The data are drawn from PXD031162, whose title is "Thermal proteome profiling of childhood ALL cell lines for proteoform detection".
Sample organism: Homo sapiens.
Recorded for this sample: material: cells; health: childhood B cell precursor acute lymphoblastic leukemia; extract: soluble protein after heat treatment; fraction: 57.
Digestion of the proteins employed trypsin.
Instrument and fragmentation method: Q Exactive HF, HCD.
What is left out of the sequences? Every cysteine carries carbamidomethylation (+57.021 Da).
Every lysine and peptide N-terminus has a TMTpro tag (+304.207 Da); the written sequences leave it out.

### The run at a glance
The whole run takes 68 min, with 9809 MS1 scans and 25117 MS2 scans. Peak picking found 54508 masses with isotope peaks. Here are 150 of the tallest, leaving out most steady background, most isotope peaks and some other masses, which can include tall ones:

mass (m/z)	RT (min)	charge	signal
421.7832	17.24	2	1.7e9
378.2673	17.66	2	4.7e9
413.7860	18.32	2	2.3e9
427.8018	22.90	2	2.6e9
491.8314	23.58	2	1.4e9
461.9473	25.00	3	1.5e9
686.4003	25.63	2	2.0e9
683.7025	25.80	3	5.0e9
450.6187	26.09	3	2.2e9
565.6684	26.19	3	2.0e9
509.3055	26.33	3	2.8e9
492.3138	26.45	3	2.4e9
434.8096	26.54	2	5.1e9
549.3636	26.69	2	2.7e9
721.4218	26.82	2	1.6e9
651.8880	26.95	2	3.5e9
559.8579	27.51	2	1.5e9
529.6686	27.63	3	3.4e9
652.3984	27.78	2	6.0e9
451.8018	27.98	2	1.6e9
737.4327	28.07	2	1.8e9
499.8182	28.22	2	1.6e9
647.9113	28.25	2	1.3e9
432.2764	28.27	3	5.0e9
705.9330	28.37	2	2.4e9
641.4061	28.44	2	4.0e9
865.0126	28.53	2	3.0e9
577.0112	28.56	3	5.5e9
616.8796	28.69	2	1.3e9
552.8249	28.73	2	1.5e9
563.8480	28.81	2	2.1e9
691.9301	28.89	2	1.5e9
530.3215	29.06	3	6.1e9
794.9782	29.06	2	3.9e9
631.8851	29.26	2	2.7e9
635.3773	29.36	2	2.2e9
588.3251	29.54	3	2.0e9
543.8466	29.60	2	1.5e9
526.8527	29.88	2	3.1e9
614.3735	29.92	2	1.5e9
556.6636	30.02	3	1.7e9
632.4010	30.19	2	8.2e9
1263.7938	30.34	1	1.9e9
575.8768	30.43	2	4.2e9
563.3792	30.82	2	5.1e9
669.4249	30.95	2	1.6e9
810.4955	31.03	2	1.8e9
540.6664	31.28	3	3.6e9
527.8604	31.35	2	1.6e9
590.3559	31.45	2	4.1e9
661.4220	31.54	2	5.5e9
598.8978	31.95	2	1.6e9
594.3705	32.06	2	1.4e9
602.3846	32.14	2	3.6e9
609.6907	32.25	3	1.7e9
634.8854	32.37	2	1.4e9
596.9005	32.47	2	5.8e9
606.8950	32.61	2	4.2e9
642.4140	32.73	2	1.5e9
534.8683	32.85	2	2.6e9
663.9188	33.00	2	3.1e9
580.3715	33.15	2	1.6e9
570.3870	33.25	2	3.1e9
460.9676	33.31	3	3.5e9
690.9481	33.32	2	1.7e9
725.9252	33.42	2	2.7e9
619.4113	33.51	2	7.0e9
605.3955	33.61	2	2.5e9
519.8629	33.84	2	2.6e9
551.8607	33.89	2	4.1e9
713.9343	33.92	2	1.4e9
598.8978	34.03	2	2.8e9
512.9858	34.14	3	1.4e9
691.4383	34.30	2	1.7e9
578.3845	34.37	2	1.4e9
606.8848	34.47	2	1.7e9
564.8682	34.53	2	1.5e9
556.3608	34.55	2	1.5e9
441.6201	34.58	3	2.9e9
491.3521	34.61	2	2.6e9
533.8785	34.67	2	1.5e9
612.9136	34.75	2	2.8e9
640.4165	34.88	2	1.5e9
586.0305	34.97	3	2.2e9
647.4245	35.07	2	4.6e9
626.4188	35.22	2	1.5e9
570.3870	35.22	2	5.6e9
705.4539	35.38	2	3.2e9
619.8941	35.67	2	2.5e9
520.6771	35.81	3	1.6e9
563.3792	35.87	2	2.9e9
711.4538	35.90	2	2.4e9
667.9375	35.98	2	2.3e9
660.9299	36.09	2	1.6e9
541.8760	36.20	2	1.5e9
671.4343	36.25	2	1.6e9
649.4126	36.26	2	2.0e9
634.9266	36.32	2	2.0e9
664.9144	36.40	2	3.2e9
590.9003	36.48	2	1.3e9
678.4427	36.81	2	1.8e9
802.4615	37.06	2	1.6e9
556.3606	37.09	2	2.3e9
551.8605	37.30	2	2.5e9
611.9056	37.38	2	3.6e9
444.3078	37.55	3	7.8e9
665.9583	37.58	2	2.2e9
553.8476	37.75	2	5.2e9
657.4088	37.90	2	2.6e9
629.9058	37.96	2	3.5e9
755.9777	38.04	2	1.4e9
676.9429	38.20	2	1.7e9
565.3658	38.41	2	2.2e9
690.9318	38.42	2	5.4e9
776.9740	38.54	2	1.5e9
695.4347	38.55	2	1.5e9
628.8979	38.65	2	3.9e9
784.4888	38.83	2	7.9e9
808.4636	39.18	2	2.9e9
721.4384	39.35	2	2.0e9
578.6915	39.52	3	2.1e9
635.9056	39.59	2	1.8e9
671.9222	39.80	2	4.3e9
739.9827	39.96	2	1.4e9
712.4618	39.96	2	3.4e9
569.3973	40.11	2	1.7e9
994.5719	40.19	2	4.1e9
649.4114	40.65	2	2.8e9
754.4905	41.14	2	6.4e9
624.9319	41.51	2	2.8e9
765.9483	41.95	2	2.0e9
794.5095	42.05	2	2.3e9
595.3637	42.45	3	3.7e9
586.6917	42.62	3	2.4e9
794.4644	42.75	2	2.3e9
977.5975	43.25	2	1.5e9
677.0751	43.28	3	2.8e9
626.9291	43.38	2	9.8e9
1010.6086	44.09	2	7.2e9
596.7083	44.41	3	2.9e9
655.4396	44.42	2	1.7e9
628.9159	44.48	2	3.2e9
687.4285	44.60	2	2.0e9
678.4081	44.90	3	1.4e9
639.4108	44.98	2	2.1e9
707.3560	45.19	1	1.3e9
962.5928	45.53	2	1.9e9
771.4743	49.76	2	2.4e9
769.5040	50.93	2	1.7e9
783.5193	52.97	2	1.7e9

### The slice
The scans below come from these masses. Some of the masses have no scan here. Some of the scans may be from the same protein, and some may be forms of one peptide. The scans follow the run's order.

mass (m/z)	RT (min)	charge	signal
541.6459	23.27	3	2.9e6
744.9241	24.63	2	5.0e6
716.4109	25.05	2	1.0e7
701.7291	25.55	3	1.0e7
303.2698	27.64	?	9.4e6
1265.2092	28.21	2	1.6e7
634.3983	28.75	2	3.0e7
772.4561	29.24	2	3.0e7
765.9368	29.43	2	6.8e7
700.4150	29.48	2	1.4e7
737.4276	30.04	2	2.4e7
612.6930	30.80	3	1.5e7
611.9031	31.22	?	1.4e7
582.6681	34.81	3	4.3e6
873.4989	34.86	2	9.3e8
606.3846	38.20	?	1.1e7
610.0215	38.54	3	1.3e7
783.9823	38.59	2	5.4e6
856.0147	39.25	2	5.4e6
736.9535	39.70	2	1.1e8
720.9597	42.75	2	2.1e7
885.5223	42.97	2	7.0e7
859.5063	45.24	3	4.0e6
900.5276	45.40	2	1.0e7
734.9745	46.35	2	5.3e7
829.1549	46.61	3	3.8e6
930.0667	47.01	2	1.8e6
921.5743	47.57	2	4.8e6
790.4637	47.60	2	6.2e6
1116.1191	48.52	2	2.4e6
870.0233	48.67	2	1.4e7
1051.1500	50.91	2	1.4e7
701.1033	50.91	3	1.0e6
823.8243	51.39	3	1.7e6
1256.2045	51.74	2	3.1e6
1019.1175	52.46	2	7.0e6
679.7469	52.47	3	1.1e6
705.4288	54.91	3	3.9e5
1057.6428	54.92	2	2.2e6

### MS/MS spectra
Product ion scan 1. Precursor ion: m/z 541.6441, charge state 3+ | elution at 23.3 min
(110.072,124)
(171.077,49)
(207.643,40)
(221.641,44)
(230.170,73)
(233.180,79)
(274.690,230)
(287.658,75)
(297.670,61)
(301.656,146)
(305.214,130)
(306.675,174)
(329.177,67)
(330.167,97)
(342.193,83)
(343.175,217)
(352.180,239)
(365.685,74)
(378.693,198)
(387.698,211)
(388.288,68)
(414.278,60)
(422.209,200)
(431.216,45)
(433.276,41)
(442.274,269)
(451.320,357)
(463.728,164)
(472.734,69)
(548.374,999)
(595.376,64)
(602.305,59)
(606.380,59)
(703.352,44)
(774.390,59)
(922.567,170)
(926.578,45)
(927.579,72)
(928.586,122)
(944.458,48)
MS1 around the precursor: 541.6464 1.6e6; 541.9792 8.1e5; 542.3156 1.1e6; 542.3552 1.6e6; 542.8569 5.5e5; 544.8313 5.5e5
Peptide call: HCTASTLPK
ID confidence: 0.99
From: Cytoskeleton-associated protein 5 (CKAP5, Q14008)
Fragment annotation: 110.072 -> imm H; 221.641 -> b1^2+; 274.690 -> y2^2+; 301.656 -> b2^2+; 305.214 -> whole tag; 343.175 -> b3-H2O^2+; 352.180 -> b3^2+; 378.693 -> b4-H2O^2+; 387.698 -> b4^2+; 414.278 -> a1; 422.209 -> b5-H2O^2+; 431.216 -> b5^2+; 442.274 -> b1; 451.320 -> y1; 472.734 -> b6-H2O^2+; 548.374 -> y2; 602.305 -> b2; 703.352 -> b3; 774.390 -> b4; 944.458 -> b6-H2O

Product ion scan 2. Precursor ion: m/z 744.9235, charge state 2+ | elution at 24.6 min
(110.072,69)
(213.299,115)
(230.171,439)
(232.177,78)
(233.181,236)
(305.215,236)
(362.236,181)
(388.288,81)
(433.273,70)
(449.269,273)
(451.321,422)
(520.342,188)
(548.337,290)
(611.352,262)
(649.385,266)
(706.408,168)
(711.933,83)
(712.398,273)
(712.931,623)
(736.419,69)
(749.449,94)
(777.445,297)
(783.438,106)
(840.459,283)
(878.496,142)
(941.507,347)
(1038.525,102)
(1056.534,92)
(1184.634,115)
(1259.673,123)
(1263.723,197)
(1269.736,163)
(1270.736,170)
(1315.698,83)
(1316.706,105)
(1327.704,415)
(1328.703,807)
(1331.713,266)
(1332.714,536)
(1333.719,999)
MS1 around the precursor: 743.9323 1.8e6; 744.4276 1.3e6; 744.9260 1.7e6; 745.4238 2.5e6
Peptide call: GSVTGATCK
ID confidence: 0.99
From: Triosephosphate isomerase (TPI1, P60174)
Fragment annotation: 305.215 -> whole tag; 362.236 -> b1; 449.269 -> b2; 451.321 -> y1; 520.342 -> a3; 548.337 -> b3; 611.352 -> y2; 649.385 -> b4; 706.408 -> b5; 712.398 -> y3; 749.449 -> a6; 777.445 -> b6; 783.438 -> y4; 840.459 -> y5; 878.496 -> b7; 941.507 -> y6; 1038.525 -> b8

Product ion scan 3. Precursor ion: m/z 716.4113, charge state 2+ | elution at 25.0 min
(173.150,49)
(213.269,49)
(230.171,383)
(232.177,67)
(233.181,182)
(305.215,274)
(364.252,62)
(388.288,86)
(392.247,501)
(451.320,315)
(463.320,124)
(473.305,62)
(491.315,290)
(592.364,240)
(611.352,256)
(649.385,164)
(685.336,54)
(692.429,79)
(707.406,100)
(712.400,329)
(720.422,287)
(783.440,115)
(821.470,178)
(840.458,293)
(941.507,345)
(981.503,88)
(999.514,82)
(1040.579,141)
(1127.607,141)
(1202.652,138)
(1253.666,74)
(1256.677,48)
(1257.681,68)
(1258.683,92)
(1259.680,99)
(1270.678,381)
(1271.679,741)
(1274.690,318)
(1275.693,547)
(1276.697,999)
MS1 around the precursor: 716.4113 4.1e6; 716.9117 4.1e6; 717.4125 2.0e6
Against scan 2, this peptide measures about 57.02 Da lighter. Recurring here: that scan's y1, y2, y3, y4, y5 and y6. Moved by the same mass: scan 2's b2 to 392.247 (b1 here), b3 to 491.315 (b2 here), b4 to 592.364 (b3 here), b5 to 649.385 (b4 here), b6 to 720.422 (b5 here).
Peptide call: SVTGATCK
ID confidence: 0.99
From: Triosephosphate isomerase (TPI1, P60174)
Fragment annotation: 305.215 -> whole tag; 364.252 -> a1; 392.247 -> b1; 451.320 -> y1; 463.320 -> a2; 473.305 -> b2-H2O; 491.315 -> b2; 592.364 -> b3; 611.352 -> y2; 649.385 -> b4; 692.429 -> a5; 707.406 -> prec-H2O^2+; 712.400 -> y3; 720.422 -> b5; 783.440 -> y4; 821.470 -> b6; 840.458 -> y5; 941.507 -> y6; 981.503 -> b7; 1040.579 -> y7

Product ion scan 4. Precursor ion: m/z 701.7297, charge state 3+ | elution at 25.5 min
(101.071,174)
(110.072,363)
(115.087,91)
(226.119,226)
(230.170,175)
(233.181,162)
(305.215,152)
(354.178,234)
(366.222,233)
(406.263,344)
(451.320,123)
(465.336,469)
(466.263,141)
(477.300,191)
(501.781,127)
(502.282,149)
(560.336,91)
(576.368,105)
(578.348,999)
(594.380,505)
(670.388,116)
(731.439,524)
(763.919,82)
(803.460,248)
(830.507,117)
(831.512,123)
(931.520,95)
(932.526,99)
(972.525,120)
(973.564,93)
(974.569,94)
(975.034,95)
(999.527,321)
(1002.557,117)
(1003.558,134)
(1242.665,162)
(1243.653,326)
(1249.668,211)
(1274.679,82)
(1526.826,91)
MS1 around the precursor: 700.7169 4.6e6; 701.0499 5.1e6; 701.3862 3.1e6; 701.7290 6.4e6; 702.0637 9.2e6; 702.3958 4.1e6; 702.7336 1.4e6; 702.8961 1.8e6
Peptide call: TATPQQAQE[Methyl]VHE[Methyl]K
ID confidence: 0.90
From: Triosephosphate isomerase (TPI1, P60174)
Fragment annotation: 101.071 -> imm Q; 110.072 -> imm H; 226.119 -> int(PQ); 305.215 -> whole tag; 354.178 -> int(PQQ); 366.222 -> y3^2+; 406.263 -> b1; 451.320 -> y1; 477.300 -> b2; 560.336 -> b3-H2O; 576.368 -> y2-H2O; 578.348 -> b3; 594.380 -> y2; 731.439 -> y3; 803.460 -> b5; 830.507 -> y4; 831.512 -> y4 isotope; 931.520 -> b6; 932.526 -> b6 isotope; 973.564 -> y5; 974.569 -> y5 isotope; 1002.557 -> b7; 1003.558 -> b7 isotope

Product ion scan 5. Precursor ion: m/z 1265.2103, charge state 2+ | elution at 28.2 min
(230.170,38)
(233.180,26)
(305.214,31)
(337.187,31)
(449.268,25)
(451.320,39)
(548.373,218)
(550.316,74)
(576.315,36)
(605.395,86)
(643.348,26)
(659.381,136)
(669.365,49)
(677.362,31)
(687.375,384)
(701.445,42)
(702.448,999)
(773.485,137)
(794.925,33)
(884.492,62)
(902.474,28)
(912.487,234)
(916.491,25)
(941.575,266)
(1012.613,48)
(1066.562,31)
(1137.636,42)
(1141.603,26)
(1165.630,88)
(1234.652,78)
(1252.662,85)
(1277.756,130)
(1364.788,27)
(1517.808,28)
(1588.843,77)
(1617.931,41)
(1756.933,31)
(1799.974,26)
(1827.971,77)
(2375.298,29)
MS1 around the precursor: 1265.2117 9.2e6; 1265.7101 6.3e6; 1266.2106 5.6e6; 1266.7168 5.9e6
Peptide call: GSTHPQPGVSPPAAPAAPGPK
ID confidence: 0.99
From: Glutaminase kidney isoform, mitochondrial (GLS, O94925)
Fragment annotation: 305.214 -> whole tag; 337.187 -> int(PPAA); 449.268 -> b2; 451.320 -> y1; 548.373 -> y2; 550.316 -> b3; 605.395 -> y3; 659.381 -> a4; 669.365 -> b4-H2O; 687.375 -> b4; 702.448 -> y4; 773.485 -> y5; 794.925 -> b14^2+; 884.492 -> a6; 912.487 -> b6; 941.575 -> y7; 1012.613 -> y8; 1066.562 -> b8; 1137.636 -> a9; 1165.630 -> b9; 1234.652 -> b10-H2O; 1252.662 -> b10; 1277.756 -> y11; 1364.788 -> y12; 1517.808 -> b13; 1588.843 -> b14; 1617.931 -> y15; 1756.933 -> b16; 1799.974 -> a17; 1827.971 -> b17

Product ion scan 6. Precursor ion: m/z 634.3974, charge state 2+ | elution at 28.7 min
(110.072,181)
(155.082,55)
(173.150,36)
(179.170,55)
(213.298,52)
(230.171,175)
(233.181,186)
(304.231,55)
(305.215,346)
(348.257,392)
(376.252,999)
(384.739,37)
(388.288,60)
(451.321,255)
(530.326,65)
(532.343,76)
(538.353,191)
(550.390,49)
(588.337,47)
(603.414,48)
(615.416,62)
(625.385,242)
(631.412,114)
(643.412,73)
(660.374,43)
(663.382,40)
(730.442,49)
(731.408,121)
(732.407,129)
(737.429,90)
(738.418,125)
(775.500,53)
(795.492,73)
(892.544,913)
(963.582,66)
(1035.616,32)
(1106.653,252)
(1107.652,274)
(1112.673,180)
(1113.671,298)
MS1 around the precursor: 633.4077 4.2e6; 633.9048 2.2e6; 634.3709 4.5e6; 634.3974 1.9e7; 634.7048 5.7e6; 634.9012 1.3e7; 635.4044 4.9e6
Peptide call: APGLSSK
ID confidence: 0.99
From: Cytoskeleton-associated protein 5 (CKAP5, Q14008)
Fragment annotation: 155.082 -> int(PG); 305.215 -> whole tag; 348.257 -> a1; 376.252 -> b1; 451.321 -> y1; 530.326 -> b3; 538.353 -> y2; 615.416 -> a4; 625.385 -> y3; 643.412 -> b4; 730.442 -> b5; 795.492 -> y5; 892.544 -> y6

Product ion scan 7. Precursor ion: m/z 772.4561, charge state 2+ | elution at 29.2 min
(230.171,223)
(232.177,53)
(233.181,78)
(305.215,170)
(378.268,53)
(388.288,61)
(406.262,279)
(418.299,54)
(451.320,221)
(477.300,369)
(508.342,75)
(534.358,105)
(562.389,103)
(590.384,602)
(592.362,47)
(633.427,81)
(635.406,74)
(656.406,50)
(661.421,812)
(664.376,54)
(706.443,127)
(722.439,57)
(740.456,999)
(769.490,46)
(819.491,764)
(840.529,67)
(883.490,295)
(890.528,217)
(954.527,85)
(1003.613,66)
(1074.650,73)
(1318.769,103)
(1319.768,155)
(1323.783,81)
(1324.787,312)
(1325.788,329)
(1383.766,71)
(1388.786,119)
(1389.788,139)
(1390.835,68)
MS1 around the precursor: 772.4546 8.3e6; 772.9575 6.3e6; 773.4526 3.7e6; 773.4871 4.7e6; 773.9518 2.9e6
Peptide call: TALAPSTM[Oxidation]K
ID confidence: 0.99
From: Actin, cytoplasmic 2 (ACTG1, P63261) (or a close relative)
Fragment annotation: 305.215 -> whole tag; 378.268 -> a1; 406.262 -> b1; 451.320 -> y1; 477.300 -> b2; 534.358 -> y2-CH4SO; 562.389 -> a3; 590.384 -> b3; 633.427 -> a4; 635.406 -> y3-CH4SO; 661.421 -> b4; 722.439 -> y4-CH4SO; 740.456 -> prec-CH4SO^2+; 819.491 -> y5-CH4SO; 883.490 -> y5; 890.528 -> y6-CH4SO; 954.527 -> y6; 1003.613 -> y7-CH4SO; 1074.650 -> y8-CH4SO

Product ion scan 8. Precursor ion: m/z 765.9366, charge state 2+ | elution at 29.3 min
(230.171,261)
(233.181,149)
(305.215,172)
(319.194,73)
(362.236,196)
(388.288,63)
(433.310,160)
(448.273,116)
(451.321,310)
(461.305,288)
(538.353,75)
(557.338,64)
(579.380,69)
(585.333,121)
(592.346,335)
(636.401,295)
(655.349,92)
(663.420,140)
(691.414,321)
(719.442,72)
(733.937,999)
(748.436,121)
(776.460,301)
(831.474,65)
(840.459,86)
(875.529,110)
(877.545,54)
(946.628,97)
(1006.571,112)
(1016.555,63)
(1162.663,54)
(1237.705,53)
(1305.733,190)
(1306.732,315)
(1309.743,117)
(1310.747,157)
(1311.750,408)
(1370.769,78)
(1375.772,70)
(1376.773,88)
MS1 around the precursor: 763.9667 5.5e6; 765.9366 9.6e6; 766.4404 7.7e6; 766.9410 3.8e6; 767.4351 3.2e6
Peptide call: GVMVGM[Oxidation]GQK
ID confidence: 0.99
From: Actin, cytoplasmic 2 (ACTG1, P63261) (or a close relative)
Fragment annotation: 305.215 -> whole tag; 362.236 -> b1; 433.310 -> a2; 451.321 -> y1; 461.305 -> b2; 579.380 -> y2; 592.346 -> b3; 636.401 -> y3; 663.420 -> a4; 691.414 -> b4; 719.442 -> y4-CH4SO; 733.937 -> prec-CH4SO^2+; 748.436 -> b5; 776.460 -> y5-CH4SO; 831.474 -> b6-CH4SO; 840.459 -> y5; 875.529 -> y6-CH4SO; 1006.571 -> y7-CH4SO; 1016.555 -> b8-CH4SO

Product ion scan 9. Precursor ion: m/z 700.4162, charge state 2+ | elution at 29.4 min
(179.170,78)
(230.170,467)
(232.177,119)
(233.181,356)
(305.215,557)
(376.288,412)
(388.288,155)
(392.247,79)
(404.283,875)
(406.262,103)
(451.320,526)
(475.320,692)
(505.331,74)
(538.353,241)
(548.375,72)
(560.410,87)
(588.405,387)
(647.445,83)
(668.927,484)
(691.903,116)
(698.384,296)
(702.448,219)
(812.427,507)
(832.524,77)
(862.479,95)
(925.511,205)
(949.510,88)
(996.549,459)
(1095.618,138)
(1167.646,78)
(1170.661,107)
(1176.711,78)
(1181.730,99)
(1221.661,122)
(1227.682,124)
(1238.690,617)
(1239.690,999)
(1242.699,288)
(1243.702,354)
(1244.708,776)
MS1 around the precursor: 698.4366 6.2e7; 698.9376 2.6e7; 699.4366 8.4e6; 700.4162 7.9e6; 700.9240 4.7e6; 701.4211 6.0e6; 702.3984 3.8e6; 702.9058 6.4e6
Peptide call: VAINCSK
ID confidence: 0.99
From: CCHC-type zinc finger nucleic acid binding protein (CNBP, P62633) (or a close relative)
Fragment annotation: 305.215 -> whole tag; 376.288 -> a1; 404.283 -> b1; 451.320 -> y1; 475.320 -> b2; 538.353 -> y2; 560.410 -> a3; 588.405 -> b3; 691.903 -> prec-NH3^2+; 698.384 -> y3; 702.448 -> b4; 812.427 -> y4; 862.479 -> b5; 925.511 -> y5; 949.510 -> b6; 996.549 -> y6

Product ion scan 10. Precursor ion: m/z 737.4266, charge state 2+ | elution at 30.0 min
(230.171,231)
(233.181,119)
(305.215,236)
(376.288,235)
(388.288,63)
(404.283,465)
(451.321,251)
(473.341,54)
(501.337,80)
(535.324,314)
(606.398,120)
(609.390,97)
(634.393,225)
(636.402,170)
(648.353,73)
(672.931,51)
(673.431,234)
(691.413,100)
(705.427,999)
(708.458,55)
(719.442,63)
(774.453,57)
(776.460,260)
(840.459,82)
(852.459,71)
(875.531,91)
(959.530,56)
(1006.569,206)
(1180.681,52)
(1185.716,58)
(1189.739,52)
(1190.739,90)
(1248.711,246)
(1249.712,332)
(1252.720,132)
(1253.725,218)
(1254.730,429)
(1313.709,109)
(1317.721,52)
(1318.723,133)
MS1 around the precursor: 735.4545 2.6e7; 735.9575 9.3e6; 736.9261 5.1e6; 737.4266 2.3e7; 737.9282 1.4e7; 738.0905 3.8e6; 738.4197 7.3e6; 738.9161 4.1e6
Relative to scan 8, this peptide measures about 57.02 Da lighter. Shared peaks include that scan's y1, y3 and y5. Shifted by that mass: that scan's b2 to 404.283 (b1 here), b3 to 535.324 (b2 here), b4 to 634.393 (b3 here), b5 to 691.413 (b4 here).
Peptide call: VMVGM[Oxidation]GQK
ID confidence: 0.99
From: Actin, cytoplasmic 2 (ACTG1, P63261) (or a close relative)
Fragment annotation: 305.215 -> whole tag; 376.288 -> a1; 404.283 -> b1; 451.321 -> y1; 535.324 -> b2; 606.398 -> a3; 634.393 -> b3; 636.402 -> y3; 691.413 -> b4; 705.427 -> prec-CH4SO^2+; 719.442 -> y4-CH4SO; 774.453 -> b5-CH4SO; 776.460 -> y5-CH4SO; 840.459 -> y5; 875.531 -> y6-CH4SO; 959.530 -> b7-CH4SO; 1006.569 -> y7-CH4SO

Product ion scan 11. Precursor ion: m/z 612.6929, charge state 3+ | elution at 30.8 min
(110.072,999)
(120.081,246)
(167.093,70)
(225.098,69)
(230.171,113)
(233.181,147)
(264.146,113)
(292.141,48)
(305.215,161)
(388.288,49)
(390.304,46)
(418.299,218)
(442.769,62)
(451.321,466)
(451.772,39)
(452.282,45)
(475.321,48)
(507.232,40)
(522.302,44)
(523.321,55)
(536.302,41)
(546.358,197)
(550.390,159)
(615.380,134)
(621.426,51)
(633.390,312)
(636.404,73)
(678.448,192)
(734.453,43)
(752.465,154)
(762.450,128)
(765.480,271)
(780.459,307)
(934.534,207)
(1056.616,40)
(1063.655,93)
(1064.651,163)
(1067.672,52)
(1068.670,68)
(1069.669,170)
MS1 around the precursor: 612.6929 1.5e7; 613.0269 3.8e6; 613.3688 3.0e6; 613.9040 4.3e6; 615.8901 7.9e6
Peptide call: LQSFPGHSGAVK
ID confidence: 0.99
From: WD repeat-containing protein 81 (WDR81, Q562E7)
Fragment annotation: 110.072 -> imm H; 120.081 -> imm F; 225.098 -> int(HS); 292.141 -> int(PGH); 305.215 -> whole tag; 390.304 -> a1; 418.299 -> b1; 442.769 -> y6-H2O^2+; 451.321 -> y1; 451.772 -> y6^2+; 507.232 -> int(PGHSGA); 536.302 -> b7^2+; 546.358 -> b2; 550.390 -> y2; 615.380 -> b3-H2O; 621.426 -> y3; 633.390 -> b3; 678.448 -> y4; 752.465 -> a4; 762.450 -> b4-H2O; 765.480 -> y5; 780.459 -> b4; 934.534 -> b6; 1056.616 -> y8

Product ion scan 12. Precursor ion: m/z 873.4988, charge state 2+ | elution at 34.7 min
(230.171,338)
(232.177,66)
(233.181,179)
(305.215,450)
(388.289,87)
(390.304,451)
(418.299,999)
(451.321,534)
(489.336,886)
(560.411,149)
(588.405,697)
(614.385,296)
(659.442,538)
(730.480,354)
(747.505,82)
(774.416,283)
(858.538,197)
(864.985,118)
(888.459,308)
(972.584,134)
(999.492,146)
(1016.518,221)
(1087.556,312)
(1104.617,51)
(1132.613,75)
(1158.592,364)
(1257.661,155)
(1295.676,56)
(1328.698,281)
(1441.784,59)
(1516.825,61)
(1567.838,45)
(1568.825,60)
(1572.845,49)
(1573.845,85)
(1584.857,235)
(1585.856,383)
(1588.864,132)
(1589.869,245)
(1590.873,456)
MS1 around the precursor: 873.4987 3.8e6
Peptide call: IAVAAQNCYK
ID confidence: 0.99
From: Triosephosphate isomerase (TPI1, P60174)
Fragment annotation: 305.215 -> whole tag; 390.304 -> a1; 418.299 -> b1; 451.321 -> y1; 489.336 -> b2; 560.411 -> a3; 588.405 -> b3; 614.385 -> y2; 659.442 -> b4; 730.480 -> b5; 774.416 -> y3; 858.538 -> b6; 864.985 -> prec-NH3^2+; 888.459 -> y4; 972.584 -> b7; 999.492 -> y5-NH3; 1016.518 -> y5; 1087.556 -> y6; 1104.617 -> a8; 1132.613 -> b8; 1158.592 -> y7; 1257.661 -> y8; 1295.676 -> b9; 1328.698 -> y9

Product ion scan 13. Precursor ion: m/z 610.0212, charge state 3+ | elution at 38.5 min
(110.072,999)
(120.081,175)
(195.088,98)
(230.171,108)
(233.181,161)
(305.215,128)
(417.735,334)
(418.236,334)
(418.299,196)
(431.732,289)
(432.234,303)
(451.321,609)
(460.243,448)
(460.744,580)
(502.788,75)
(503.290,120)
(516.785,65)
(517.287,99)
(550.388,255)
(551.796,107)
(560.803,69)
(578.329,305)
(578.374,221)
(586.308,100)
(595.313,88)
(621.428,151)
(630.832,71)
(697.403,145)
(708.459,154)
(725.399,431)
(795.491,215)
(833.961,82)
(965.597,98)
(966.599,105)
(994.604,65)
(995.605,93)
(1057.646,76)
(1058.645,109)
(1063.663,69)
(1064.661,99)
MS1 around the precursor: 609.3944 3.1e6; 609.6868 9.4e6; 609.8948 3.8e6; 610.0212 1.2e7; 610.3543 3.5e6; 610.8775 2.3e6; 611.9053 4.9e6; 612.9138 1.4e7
Peptide call: LCFHGLSSAVK isolated at M+1
ID confidence: 0.99
From: Negative elongation factor A (NELFA, Q9H3P2)
Fragment annotation: 110.072 -> imm H; 120.081 -> imm F; 195.088 -> int(HG); 305.215 -> whole tag; 418.299 -> b1; 431.732 -> b4^2+; 432.234 -> b4^2+ isotope; 451.321 -> y1; 460.243 -> b5^2+; 460.744 -> b5^2+ isotope; 516.785 -> b6^2+; 517.287 -> b6^2+ isotope; 550.388 -> y2; 578.329 -> b2; 621.428 -> y3; 697.403 -> a3; 708.459 -> y4; 725.399 -> b3; 795.491 -> y5; 965.597 -> y7; 966.599 -> y7 isotope

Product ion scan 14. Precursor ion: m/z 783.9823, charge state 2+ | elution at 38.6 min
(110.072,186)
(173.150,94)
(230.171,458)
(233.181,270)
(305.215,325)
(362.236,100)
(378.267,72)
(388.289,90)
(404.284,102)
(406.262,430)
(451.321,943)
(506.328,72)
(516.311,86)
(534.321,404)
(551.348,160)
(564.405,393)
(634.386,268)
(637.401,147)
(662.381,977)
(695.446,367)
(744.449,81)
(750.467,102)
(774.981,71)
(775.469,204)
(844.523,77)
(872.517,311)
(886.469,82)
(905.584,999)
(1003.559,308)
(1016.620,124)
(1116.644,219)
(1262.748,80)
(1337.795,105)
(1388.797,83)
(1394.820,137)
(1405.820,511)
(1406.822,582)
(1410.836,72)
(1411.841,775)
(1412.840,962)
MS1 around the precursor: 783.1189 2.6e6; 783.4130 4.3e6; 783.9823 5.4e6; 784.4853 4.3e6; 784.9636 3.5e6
Peptide call: TQQPLMLK
ID confidence: 0.99
From: Tubulin-specific chaperone E (TBCE, Q15813)
Fragment annotation: 305.215 -> whole tag; 378.267 -> a1; 406.262 -> b1; 451.321 -> y1; 506.328 -> a2; 516.311 -> b2-H2O; 534.321 -> b2; 564.405 -> y2; 634.386 -> a3; 662.381 -> b3; 695.446 -> y3; 774.981 -> prec-H2O^2+; 775.469 -> prec-NH3^2+; 844.523 -> a5; 872.517 -> b5; 905.584 -> y5; 1003.559 -> b6; 1016.620 -> y6-NH3; 1116.644 -> b7

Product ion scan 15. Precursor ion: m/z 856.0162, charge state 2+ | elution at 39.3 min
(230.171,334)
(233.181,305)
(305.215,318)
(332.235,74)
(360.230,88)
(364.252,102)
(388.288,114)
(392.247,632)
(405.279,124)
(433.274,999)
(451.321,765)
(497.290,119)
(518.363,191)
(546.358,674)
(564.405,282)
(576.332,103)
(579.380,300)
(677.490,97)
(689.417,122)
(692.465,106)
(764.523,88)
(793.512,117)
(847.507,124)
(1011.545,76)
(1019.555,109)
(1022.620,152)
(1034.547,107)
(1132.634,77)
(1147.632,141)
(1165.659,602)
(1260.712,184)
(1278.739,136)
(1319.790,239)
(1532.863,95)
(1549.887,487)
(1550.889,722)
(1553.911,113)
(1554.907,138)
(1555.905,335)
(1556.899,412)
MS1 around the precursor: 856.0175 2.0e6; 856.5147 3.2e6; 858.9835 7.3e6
Peptide call: QLPGSMTIQK
ID confidence: 0.90
From: Tubulin-specific chaperone E (TBCE, Q15813)
Fragment annotation: 305.215 -> whole tag; 405.279 -> a1; 433.274 -> b1; 451.321 -> y1; 497.290 -> y6-H2O^2+; 518.363 -> a2; 546.358 -> b2; 579.380 -> y2; 692.465 -> y3; 793.512 -> y4; 1019.555 -> b7; 1132.634 -> b8; 1165.659 -> y8; 1278.739 -> y9

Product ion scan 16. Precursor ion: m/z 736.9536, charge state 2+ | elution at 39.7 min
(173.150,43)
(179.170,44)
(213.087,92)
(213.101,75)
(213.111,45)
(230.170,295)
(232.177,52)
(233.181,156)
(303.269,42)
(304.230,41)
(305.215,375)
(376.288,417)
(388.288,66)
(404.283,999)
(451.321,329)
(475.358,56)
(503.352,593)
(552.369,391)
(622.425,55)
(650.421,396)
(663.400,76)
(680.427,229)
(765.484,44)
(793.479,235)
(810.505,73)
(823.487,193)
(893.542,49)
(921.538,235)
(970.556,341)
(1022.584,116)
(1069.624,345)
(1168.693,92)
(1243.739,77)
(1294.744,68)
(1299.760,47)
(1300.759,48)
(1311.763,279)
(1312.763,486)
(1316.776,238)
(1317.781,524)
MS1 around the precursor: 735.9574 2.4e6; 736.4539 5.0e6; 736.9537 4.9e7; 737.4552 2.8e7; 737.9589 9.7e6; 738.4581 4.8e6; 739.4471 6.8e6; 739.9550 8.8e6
Peptide call: VVFE[Methyl]QTK
ID confidence: 0.90
From: Triosephosphate isomerase (TPI1, P60174)
Fragment annotation: 305.215 -> whole tag; 376.288 -> a1; 404.283 -> b1; 451.321 -> y1; 475.358 -> a2; 503.352 -> b2; 552.369 -> y2; 622.425 -> a3; 650.421 -> b3; 663.400 -> y3-NH3; 680.427 -> y3; 765.484 -> a4; 793.479 -> b4; 823.487 -> y4; 893.542 -> a5; 921.538 -> b5; 970.556 -> y5; 1022.584 -> b6; 1069.624 -> y6

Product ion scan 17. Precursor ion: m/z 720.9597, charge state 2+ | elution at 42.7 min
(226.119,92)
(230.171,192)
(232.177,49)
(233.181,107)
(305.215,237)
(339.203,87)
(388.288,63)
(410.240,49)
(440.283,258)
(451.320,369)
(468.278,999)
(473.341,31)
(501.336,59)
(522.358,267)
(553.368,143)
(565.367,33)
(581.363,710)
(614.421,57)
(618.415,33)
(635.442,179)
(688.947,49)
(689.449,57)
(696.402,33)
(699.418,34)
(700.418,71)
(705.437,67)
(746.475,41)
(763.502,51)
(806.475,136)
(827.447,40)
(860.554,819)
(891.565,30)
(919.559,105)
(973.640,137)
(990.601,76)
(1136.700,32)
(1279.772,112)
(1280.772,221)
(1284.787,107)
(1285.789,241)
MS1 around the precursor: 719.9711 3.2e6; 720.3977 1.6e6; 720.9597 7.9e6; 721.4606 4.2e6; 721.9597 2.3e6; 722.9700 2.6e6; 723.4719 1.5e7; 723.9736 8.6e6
Peptide call: YIPQLAK
ID confidence: 0.70
Alternative assignments: YLPQLAK - 0.30
From: Glutaminase kidney isoform, mitochondrial (GLS, O94925) (or a close relative)
Fragment annotation (best match): 226.119 -> int(PQ); 305.215 -> whole tag; 339.203 -> int(IPQ); 410.240 -> int(PQLA); 440.283 -> a1; 451.320 -> y1; 468.278 -> b1; 522.358 -> y2; 553.368 -> a2; 581.363 -> b2; 618.415 -> y3-NH3; 635.442 -> y3; 746.475 -> y4-NH3; 763.502 -> y4; 806.475 -> b4; 860.554 -> y5; 891.565 -> a5; 919.559 -> b5; 973.640 -> y6; 990.601 -> b6

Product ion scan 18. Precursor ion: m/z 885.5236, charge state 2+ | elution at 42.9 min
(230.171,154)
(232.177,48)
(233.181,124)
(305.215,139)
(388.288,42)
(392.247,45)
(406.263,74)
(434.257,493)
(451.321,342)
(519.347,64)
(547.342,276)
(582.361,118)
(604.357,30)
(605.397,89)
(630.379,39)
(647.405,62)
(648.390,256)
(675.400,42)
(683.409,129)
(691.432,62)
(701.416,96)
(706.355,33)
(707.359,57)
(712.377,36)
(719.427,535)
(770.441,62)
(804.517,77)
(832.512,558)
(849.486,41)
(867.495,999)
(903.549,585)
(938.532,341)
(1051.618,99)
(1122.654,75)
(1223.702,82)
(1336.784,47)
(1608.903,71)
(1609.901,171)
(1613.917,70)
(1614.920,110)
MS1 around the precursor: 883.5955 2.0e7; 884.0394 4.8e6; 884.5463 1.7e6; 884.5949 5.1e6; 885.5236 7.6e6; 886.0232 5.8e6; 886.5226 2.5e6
Peptide call: EITALAPSTMK
ID confidence: 0.99
From: Actin, cytoplasmic 2 (ACTG1, P63261) (or a close relative)
Fragment annotation: 305.215 -> whole tag; 406.263 -> a1; 434.257 -> b1; 451.321 -> y1; 519.347 -> a2; 547.342 -> b2; 582.361 -> y2; 630.379 -> b3-H2O; 648.390 -> b3; 683.409 -> y3; 691.432 -> a4; 701.416 -> b4-H2O; 719.427 -> b4; 770.441 -> y4; 804.517 -> a5; 832.512 -> b5; 849.486 -> y5-H2O; 867.495 -> y5; 903.549 -> b6; 938.532 -> y6; 1051.618 -> y7; 1122.654 -> y8; 1223.702 -> y9; 1336.784 -> y10

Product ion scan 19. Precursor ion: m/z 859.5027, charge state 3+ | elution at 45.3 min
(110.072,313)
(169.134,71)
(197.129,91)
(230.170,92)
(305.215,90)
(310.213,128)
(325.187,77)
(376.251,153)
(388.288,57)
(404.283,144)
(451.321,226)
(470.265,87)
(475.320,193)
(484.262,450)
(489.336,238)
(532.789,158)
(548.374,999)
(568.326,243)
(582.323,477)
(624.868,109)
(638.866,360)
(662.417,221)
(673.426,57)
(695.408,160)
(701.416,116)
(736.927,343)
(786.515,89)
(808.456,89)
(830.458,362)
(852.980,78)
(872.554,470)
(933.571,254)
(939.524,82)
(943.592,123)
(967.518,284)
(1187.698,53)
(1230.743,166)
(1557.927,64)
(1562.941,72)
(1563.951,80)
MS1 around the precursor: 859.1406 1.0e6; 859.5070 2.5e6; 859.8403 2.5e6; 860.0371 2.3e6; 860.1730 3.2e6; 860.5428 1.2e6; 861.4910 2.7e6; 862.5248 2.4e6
Peptide call: VAPEEHPVLLTE[Methyl]APLNPK
ID confidence: 0.90
From: Actin, cytoplasmic 2 (ACTG1, P63261) (or a close relative)
Fragment annotation: 110.072 -> imm H; 169.134 -> int(PV-CO); 197.129 -> int(PV); 305.215 -> whole tag; 310.213 -> int(PVL); 325.187 -> int(PLN); 404.283 -> b1; 451.321 -> y1; 475.320 -> b2; 484.262 -> b6^2+; 532.789 -> b7^2+; 548.374 -> y2; 582.323 -> b8^2+; 638.866 -> b9^2+; 662.417 -> y3; 673.426 -> a4; 695.408 -> b10^2+; 701.416 -> b4; 736.927 -> b11-H2O^2+; 808.456 -> b12-H2O^2+; 830.458 -> b5; 852.980 -> b13^2+; 872.554 -> y5; 939.524 -> a6; 943.592 -> y6; 967.518 -> b6; 1187.698 -> y8

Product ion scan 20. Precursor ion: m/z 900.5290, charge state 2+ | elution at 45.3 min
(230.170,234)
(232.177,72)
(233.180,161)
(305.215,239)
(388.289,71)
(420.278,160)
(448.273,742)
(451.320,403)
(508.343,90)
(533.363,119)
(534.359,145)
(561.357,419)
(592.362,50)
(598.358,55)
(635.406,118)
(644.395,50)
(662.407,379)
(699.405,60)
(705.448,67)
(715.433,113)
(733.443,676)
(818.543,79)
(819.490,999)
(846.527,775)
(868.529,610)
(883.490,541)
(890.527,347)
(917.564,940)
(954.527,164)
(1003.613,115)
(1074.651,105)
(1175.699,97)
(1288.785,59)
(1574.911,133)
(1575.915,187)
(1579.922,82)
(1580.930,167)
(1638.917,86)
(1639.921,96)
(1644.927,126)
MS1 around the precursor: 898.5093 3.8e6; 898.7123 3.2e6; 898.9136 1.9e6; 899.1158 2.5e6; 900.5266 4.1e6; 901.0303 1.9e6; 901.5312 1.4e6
Compared with scan 7, this peptide measures about 256.15 Da heavier. Shared peaks include scan 7's y1, y5 and y6. Moved by the same mass: scan 7's b1 to 662.407 (b3 here), b2 to 733.443 (b4 here), b3 to 846.527 (b5 here), b4 to 917.564 (b6 here).
Peptide call: E[Methyl]ITALAPSTM[Oxidation]K
ID confidence: 0.90
From: Actin, cytoplasmic 2 (ACTG1, P63261) (or a close relative)
Fragment annotation: 305.215 -> whole tag; 420.278 -> a1; 448.273 -> b1; 451.320 -> y1; 533.363 -> a2; 534.359 -> y2-CH4SO; 561.357 -> b2; 598.358 -> y2; 635.406 -> y3-CH4SO; 644.395 -> b3-H2O; 662.407 -> b3; 699.405 -> y3; 705.448 -> a4; 715.433 -> b4-H2O; 733.443 -> b4; 819.490 -> y5-CH4SO; 846.527 -> b5; 868.529 -> prec-CH4SO^2+; 883.490 -> y5; 890.527 -> y6-CH4SO; 917.564 -> b6; 954.527 -> y6; 1003.613 -> y7-CH4SO; 1074.651 -> y8-CH4SO; 1175.699 -> y9-CH4SO; 1288.785 -> y10-CH4SO

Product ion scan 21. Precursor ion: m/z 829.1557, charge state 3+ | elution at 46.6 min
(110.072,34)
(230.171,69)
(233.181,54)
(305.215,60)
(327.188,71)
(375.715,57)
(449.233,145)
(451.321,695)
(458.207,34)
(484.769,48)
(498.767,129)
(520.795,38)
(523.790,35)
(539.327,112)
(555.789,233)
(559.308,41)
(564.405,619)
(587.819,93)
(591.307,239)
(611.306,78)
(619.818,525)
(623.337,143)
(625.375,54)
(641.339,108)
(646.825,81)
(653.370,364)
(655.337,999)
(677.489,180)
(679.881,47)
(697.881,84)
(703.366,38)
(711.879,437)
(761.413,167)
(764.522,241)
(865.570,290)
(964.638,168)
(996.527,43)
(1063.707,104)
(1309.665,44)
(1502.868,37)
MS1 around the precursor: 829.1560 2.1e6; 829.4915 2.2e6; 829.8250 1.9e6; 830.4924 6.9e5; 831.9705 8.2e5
Peptide call: PHNPM[Oxidation]VNAGAIVVTSLIK
ID confidence: 0.99
From: Glutaminase kidney isoform, mitochondrial (GLS, O94925)
Fragment annotation: 110.072 -> imm H; 305.215 -> whole tag; 327.188 -> b3^2+; 375.715 -> b4^2+; 449.233 -> b5^2+; 451.321 -> y1; 458.207 -> int(NPM[Oxidation]V); 498.767 -> b6^2+; 539.327 -> b2; 555.789 -> b7^2+; 564.405 -> y2; 591.307 -> b8^2+; 611.306 -> b9-NH3^2+; 619.818 -> b9^2+; 625.375 -> a3; 646.825 -> b10-NH3^2+; 653.370 -> b3; 655.337 -> b10^2+; 677.489 -> y3; 703.366 -> b11-NH3^2+; 711.879 -> b11^2+; 761.413 -> b12^2+; 764.522 -> y4; 865.570 -> y5; 964.638 -> y6; 996.527 -> b6; 1063.707 -> y7; 1309.665 -> b10

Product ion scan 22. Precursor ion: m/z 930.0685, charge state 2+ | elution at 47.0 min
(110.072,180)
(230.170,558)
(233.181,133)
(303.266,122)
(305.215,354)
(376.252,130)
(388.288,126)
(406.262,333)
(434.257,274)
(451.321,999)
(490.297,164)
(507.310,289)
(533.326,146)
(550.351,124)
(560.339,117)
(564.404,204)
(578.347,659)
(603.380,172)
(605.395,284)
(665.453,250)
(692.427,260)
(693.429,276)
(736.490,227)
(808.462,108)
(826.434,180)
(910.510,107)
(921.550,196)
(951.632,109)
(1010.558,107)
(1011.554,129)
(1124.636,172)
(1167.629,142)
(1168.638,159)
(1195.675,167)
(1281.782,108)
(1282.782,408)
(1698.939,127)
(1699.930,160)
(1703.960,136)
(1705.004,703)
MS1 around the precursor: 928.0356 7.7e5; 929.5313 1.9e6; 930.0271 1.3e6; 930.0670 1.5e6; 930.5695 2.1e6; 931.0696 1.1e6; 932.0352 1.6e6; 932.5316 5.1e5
Peptide call: TTAPSFTLATIK
ID confidence: 0.90
From: Unconventional myosin-VIIa (MYO7A, Q13402)
Fragment annotation: 305.215 -> whole tag; 406.262 -> b1; 451.321 -> y1; 507.310 -> b2; 550.351 -> a3; 560.339 -> b3-H2O; 564.404 -> y2; 578.347 -> b3; 665.453 -> y3; 736.490 -> y4; 921.550 -> prec-NH3^2+; 1010.558 -> b7; 1011.554 -> b7 isotope; 1281.782 -> y9

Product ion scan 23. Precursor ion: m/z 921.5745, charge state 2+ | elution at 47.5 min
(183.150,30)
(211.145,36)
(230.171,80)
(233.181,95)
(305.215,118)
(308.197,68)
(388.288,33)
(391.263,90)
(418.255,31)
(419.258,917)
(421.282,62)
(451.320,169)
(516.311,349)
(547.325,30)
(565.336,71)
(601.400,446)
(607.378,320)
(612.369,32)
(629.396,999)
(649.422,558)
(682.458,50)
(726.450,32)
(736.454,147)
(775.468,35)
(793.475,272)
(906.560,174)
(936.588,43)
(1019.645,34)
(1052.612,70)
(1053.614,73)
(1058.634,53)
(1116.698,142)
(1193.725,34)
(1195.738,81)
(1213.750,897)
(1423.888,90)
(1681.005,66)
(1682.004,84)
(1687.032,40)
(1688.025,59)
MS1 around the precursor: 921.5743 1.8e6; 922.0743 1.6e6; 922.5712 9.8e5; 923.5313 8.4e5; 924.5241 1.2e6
Peptide call: NPLPPILGSPTK
ID confidence: 0.99
From: Serine/threonine-protein kinase ULK1 (ULK1, O75385)
Fragment annotation: 183.150 -> int(PL-CO); 211.145 -> int(PL); 305.215 -> whole tag; 308.197 -> int(PLP); 391.263 -> a1; 419.258 -> b1; 421.282 -> int(LPPI); 451.320 -> y1; 516.311 -> b2; 565.336 -> int(PPILGS); 601.400 -> a3; 607.378 -> y9^2+; 612.369 -> b3-NH3; 629.396 -> b3; 649.422 -> y3; 726.450 -> b4; 736.454 -> y4; 775.468 -> y5-H2O; 793.475 -> y5; 906.560 -> y6; 936.588 -> b6; 1019.645 -> y7; 1116.698 -> y8; 1193.725 -> b9; 1195.738 -> y9-H2O; 1213.750 -> y9; 1423.888 -> y11

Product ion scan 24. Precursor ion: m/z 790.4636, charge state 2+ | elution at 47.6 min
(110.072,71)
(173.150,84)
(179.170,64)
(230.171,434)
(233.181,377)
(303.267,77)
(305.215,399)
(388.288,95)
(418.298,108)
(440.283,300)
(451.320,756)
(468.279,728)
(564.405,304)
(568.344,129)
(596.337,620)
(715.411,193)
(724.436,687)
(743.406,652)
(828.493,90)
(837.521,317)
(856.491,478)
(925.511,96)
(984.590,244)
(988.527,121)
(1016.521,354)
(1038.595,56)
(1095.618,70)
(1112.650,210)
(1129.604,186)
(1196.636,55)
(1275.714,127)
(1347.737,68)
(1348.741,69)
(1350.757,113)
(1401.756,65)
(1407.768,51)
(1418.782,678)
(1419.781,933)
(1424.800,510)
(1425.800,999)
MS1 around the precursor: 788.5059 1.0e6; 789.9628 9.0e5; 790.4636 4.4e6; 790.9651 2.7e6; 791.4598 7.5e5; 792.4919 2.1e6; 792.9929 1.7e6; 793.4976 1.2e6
Peptide call: YQFLCLK
ID confidence: 0.99
From: Tubulin-specific chaperone E (TBCE, Q15813)
Fragment annotation: 305.215 -> whole tag; 440.283 -> a1; 451.320 -> y1; 468.279 -> b1; 564.405 -> y2; 568.344 -> a2; 596.337 -> b2; 715.411 -> a3; 724.436 -> y3; 743.406 -> b3; 828.493 -> a4; 837.521 -> y4; 856.491 -> b4; 984.590 -> y5; 988.527 -> a5; 1016.521 -> b5; 1095.618 -> y6-NH3; 1112.650 -> y6; 1129.604 -> b6

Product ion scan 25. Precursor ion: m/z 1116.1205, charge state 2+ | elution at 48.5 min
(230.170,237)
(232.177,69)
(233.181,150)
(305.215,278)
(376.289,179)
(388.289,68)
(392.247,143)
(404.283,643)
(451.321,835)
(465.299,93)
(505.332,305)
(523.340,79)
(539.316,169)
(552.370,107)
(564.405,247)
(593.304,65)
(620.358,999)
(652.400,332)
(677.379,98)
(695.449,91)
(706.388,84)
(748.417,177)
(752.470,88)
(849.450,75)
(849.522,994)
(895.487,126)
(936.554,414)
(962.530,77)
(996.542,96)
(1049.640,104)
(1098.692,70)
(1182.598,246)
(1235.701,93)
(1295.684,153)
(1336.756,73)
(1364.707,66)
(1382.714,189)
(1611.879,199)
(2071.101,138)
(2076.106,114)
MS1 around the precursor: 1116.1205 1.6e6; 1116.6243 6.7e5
Peptide call: VTN[Deamidated]GAFTGEISPGMIK
ID confidence: 0.99
From: Triosephosphate isomerase (TPI1, P60174)
Fragment annotation: 305.215 -> whole tag; 376.289 -> a1; 404.283 -> b1; 451.321 -> y1; 505.332 -> b2; 564.405 -> y2; 620.358 -> b3; 677.379 -> b4; 695.449 -> y3; 748.417 -> b5; 752.470 -> y4; 849.522 -> y5; 895.487 -> b6; 936.554 -> y6; 996.542 -> b7; 1049.640 -> y7; 1182.598 -> b9; 1235.701 -> y9; 1295.684 -> b10; 1336.756 -> y10; 1364.707 -> b11-H2O; 1382.714 -> b11; 1611.879 -> y13

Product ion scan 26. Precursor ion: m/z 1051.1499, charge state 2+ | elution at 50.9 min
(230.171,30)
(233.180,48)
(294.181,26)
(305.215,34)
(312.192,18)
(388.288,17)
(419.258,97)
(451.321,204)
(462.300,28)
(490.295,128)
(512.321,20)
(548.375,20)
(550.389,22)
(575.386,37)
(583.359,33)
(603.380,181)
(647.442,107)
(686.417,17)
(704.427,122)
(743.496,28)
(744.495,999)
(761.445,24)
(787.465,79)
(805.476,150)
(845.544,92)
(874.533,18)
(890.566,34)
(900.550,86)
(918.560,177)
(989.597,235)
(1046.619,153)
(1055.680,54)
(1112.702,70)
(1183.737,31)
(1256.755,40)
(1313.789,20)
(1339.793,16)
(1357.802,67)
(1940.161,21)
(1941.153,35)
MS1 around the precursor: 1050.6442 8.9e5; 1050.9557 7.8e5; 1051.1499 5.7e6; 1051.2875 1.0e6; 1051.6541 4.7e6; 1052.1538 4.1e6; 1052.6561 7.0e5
Peptide call: NALTTLAGPLTPPVK
ID confidence: 0.99
From: Negative elongation factor A (NELFA, Q9H3P2)
Fragment annotation: 294.181 -> int(PPV); 305.215 -> whole tag; 312.192 -> int(PLT); 419.258 -> b1; 451.321 -> y1; 462.300 -> a2; 490.295 -> b2; 550.389 -> y2; 575.386 -> a3; 603.380 -> b3; 647.442 -> y3; 686.417 -> b4-H2O; 704.427 -> b4; 744.495 -> y4; 787.465 -> b5-H2O; 805.476 -> b5; 845.544 -> y5; 890.566 -> a6; 900.550 -> b6-H2O; 918.560 -> b6; 989.597 -> b7; 1046.619 -> b8; 1055.680 -> y7; 1112.702 -> y8; 1183.737 -> y9; 1256.755 -> b10; 1339.793 -> b11-H2O; 1357.802 -> b11

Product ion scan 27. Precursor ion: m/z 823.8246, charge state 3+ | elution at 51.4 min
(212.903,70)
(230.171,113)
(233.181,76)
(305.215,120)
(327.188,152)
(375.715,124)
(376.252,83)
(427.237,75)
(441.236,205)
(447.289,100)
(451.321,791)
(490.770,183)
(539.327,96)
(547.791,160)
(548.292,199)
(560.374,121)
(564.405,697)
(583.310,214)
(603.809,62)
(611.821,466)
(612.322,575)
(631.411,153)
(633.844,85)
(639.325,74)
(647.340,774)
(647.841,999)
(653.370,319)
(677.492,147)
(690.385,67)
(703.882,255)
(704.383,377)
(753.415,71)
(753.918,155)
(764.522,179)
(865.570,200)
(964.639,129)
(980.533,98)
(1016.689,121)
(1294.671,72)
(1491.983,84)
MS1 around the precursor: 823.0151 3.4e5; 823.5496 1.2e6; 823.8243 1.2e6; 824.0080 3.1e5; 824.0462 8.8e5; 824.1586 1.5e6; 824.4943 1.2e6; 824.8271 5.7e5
Compared with scan 21, this peptide measures about 15.99 Da lighter. Recurring here: scan 21's b3^2+, b4^2+, y1, y2, y3, y4, y5 and y6. Moved by the same mass, divided by the ion's charge: that scan's b5^2+ to 441.236, b6 to 980.533, b6^2+ to 490.770, b7^2+ to 547.791, b8^2+ to 583.310.
Peptide call: PHNPMVNAGAIVVTSLIK
ID confidence: 0.99
From: Glutaminase kidney isoform, mitochondrial (GLS, O94925)
Fragment annotation: 305.215 -> whole tag; 327.188 -> b3^2+; 375.715 -> b4^2+; 441.236 -> b5^2+; 451.321 -> y1; 490.770 -> b6^2+; 539.327 -> b2; 547.791 -> b7^2+; 548.292 -> b7^2+ isotope; 564.405 -> y2; 583.310 -> b8^2+; 611.821 -> b9^2+; 612.322 -> b9^2+ isotope; 647.340 -> b10^2+; 647.841 -> b10^2+ isotope; 653.370 -> b3; 677.492 -> y3; 703.882 -> b11^2+; 704.383 -> b11^2+ isotope; 753.415 -> b12^2+; 764.522 -> y4; 865.570 -> y5; 964.639 -> y6; 980.533 -> b6

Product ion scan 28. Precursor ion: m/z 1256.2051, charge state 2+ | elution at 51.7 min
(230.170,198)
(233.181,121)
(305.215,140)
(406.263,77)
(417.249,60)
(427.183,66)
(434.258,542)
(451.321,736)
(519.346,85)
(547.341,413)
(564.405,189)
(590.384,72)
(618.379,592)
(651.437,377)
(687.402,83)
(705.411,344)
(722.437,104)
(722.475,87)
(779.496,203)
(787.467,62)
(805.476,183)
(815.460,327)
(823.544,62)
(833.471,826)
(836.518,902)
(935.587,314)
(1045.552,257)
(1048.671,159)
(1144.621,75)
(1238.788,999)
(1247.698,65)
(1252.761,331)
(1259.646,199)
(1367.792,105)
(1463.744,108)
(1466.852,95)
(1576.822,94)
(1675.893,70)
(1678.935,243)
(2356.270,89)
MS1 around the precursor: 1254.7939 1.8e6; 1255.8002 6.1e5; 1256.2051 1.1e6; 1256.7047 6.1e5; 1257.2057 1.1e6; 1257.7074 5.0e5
Peptide call: ELASQPDVDGFLVGGASLK
ID confidence: 0.99
From: Triosephosphate isomerase (TPI1, P60174)
Fragment annotation: 305.215 -> whole tag; 406.263 -> a1; 417.249 -> int(GFLV); 427.183 -> int(PDVD); 434.258 -> b1; 451.321 -> y1; 519.346 -> a2; 547.341 -> b2; 564.405 -> y2; 590.384 -> a3; 618.379 -> b3; 651.437 -> y3; 687.402 -> b4-H2O; 705.411 -> b4; 722.475 -> y4; 779.496 -> y5; 805.476 -> a5; 815.460 -> b5-H2O; 833.471 -> b5; 836.518 -> y6; 935.587 -> y7; 1045.552 -> b7; 1048.671 -> y8; 1144.621 -> b8; 1247.698 -> prec-NH3^2+; 1252.761 -> y10; 1259.646 -> b9; 1367.792 -> y11; 1463.744 -> b11; 1466.852 -> y12; 1576.822 -> b12; 1675.893 -> b13; 1678.935 -> y14

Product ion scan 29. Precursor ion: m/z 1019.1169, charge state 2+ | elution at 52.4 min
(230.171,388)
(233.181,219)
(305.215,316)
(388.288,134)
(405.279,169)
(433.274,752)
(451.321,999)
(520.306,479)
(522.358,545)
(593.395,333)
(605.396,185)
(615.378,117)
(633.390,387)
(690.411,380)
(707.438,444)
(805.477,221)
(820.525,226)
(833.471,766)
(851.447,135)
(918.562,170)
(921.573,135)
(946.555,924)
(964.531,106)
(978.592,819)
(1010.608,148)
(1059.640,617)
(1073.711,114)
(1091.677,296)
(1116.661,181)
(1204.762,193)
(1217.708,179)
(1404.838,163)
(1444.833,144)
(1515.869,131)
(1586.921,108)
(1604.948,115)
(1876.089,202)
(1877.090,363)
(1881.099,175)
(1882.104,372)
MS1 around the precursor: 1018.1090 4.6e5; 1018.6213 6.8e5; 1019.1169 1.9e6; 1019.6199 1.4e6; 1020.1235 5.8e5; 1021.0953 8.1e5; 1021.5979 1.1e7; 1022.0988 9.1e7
Peptide call: QSLGE[Methyl]LIGTLNAAK
ID confidence: 0.90
From: Triosephosphate isomerase (TPI1, P60174)
Fragment annotation: 305.215 -> whole tag; 405.279 -> a1; 433.274 -> b1; 451.321 -> y1; 520.306 -> b2; 522.358 -> y2; 593.395 -> y3; 605.396 -> a3; 615.378 -> b3-H2O; 633.390 -> b3; 690.411 -> b4; 707.438 -> y4; 805.477 -> a5; 820.525 -> y5; 833.471 -> b5; 918.562 -> a6; 921.573 -> y6; 946.555 -> b6; 978.592 -> y7; 1010.608 -> prec-NH3^2+; 1059.640 -> b7; 1091.677 -> y8; 1116.661 -> b8; 1204.762 -> y9; 1217.708 -> b9; 1404.838 -> y11; 1444.833 -> b11; 1515.869 -> b12; 1586.921 -> b13; 1604.948 -> y13

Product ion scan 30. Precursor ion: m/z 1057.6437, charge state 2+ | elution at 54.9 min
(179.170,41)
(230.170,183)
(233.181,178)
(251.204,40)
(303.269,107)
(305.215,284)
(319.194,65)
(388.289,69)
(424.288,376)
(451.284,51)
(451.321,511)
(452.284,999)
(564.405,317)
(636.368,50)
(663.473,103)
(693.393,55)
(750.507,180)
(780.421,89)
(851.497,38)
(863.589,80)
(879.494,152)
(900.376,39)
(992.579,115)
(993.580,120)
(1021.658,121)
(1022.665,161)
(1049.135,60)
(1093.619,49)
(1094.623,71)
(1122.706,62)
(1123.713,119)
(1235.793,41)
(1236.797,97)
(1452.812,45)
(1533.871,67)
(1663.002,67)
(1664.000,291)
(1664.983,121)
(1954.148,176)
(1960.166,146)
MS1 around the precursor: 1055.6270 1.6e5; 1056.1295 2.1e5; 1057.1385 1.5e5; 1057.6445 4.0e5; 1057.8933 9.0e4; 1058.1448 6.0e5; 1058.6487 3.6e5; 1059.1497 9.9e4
Peptide call: FPSGSVLTGTLSVLK
ID confidence: 0.99
From: Tubulin-specific chaperone E (TBCE, Q15813)
Fragment annotation: 305.215 -> whole tag; 424.288 -> a1; 451.321 -> y1; 452.284 -> b1; 564.405 -> y2; 636.368 -> b3; 663.473 -> y3; 693.393 -> b4; 750.507 -> y4; 780.421 -> b5; 851.497 -> a6; 863.589 -> y5; 879.494 -> b6; 992.579 -> b7; 993.580 -> b7 isotope; 1021.658 -> y7; 1049.135 -> prec-NH3^2+; 1093.619 -> b8; 1122.706 -> y8; 1235.793 -> y9; 1663.002 -> y14

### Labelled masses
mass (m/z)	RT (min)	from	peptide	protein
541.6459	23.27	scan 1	HCTASTLPK	CKAP5
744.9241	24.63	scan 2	GSVTGATCK	TPI1
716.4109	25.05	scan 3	SVTGATCK	TPI1
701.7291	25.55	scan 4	TATPQQAQE[Methyl]VHE[Methyl]K	TPI1
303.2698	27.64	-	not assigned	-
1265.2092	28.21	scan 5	GSTHPQPGVSPPAAPAAPGPK	GLS
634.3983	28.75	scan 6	APGLSSK	CKAP5
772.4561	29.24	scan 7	TALAPSTM[Oxidation]K	ACTG1 (or a close relative)
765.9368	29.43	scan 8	GVMVGM[Oxidation]GQK	ACTG1 (or a close relative)
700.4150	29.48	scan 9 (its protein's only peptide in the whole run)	VAINCSK	CNBP (or a close relative) (rests on one peptide)
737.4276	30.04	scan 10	VMVGM[Oxidation]GQK	ACTG1 (or a close relative)
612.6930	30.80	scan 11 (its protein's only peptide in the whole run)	LQSFPGHSGAVK	WDR81 (rests on one peptide)
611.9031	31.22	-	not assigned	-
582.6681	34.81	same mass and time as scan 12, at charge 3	IAVAAQNCYK	TPI1
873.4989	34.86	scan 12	IAVAAQNCYK	TPI1
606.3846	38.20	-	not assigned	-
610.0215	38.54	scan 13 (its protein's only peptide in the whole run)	LCFHGLSSAVK isolated at M+1	NELFA (rests on one peptide)
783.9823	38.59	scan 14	TQQPLMLK	TBCE
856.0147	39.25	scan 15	QLPGSMTIQK	TBCE
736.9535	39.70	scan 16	VVFE[Methyl]QTK	TPI1
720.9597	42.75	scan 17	YIPQLAK (I or L uncertain)	GLS (or a close relative)
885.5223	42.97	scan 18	EITALAPSTMK	ACTG1 (or a close relative)
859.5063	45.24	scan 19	VAPEEHPVLLTE[Methyl]APLNPK	ACTG1 (or a close relative)
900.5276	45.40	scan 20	E[Methyl]ITALAPSTM[Oxidation]K	ACTG1 (or a close relative)
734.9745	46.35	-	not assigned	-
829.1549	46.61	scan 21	PHNPM[Oxidation]VNAGAIVVTSLIK	GLS
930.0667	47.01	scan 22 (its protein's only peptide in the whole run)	TTAPSFTLATIK	MYO7A (rests on one peptide)
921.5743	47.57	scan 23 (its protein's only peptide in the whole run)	NPLPPILGSPTK	ULK1 (rests on one peptide)
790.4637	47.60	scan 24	YQFLCLK	TBCE
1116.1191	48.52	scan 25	VTN[Deamidated]GAFTGEISPGMIK	TPI1
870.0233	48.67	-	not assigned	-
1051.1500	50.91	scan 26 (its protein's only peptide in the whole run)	NALTTLAGPLTPPVK	NELFA (rests on one peptide)
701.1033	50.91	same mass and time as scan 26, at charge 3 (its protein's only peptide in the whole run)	NALTTLAGPLTPPVK	NELFA (rests on one peptide)
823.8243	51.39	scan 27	PHNPMVNAGAIVVTSLIK	GLS
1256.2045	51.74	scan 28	ELASQPDVDGFLVGGASLK	TPI1
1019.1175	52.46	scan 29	QSLGE[Methyl]LIGTLNAAK	TPI1
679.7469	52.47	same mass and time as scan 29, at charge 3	QSLGE[Methyl]LIGTLNAAK	TPI1
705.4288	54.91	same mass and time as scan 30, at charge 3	FPSGSVLTGTLSVLK	TBCE
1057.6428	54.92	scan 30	FPSGSVLTGTLSVLK	TBCE

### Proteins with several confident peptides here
- Scans 1 and 6: 2 peptides of Cytoskeleton-associated protein 5 (CKAP5, Q14008). These scans cover residues 426-434 and 1129-1135 of its 2032 residues.
- Scans 2, 3, 4, 12, 16, 25, 28 and 29: 8 peptides of Triosephosphate isomerase (TPI1, P60174). These scans cover residues 20-33, 60-85, 143-149, 176-188 and 211-238 of its 249 residues.
- Scans 5, 17, 21 and 27: 3 peptides of Glutaminase kidney isoform, mitochondrial (GLS, O94925). These scans cover residues 86-106, 249-255 and 329-346 of its 669 residues. 1 of the peptides could also come from a close relative.
- Scans 7, 8, 10, 18, 19 and 20: 5 peptides of Actin, cytoplasmic 2 (ACTG1, P63261). These scans cover residues 42-50, 96-113 and 316-326 of its 375 residues. Each could also come from a close relative.
- Scans 13 and 26: 2 peptides of Negative elongation factor A (NELFA, Q9H3P2). These scans cover residues 43-53 and 147-161 of its 528 residues.
- Scans 14, 15, 24 and 30: 4 peptides of Tubulin-specific chaperone E (TBCE, Q15813). These scans cover residues 193-207, 418-424, 435-442 and 464-473 of its 527 residues.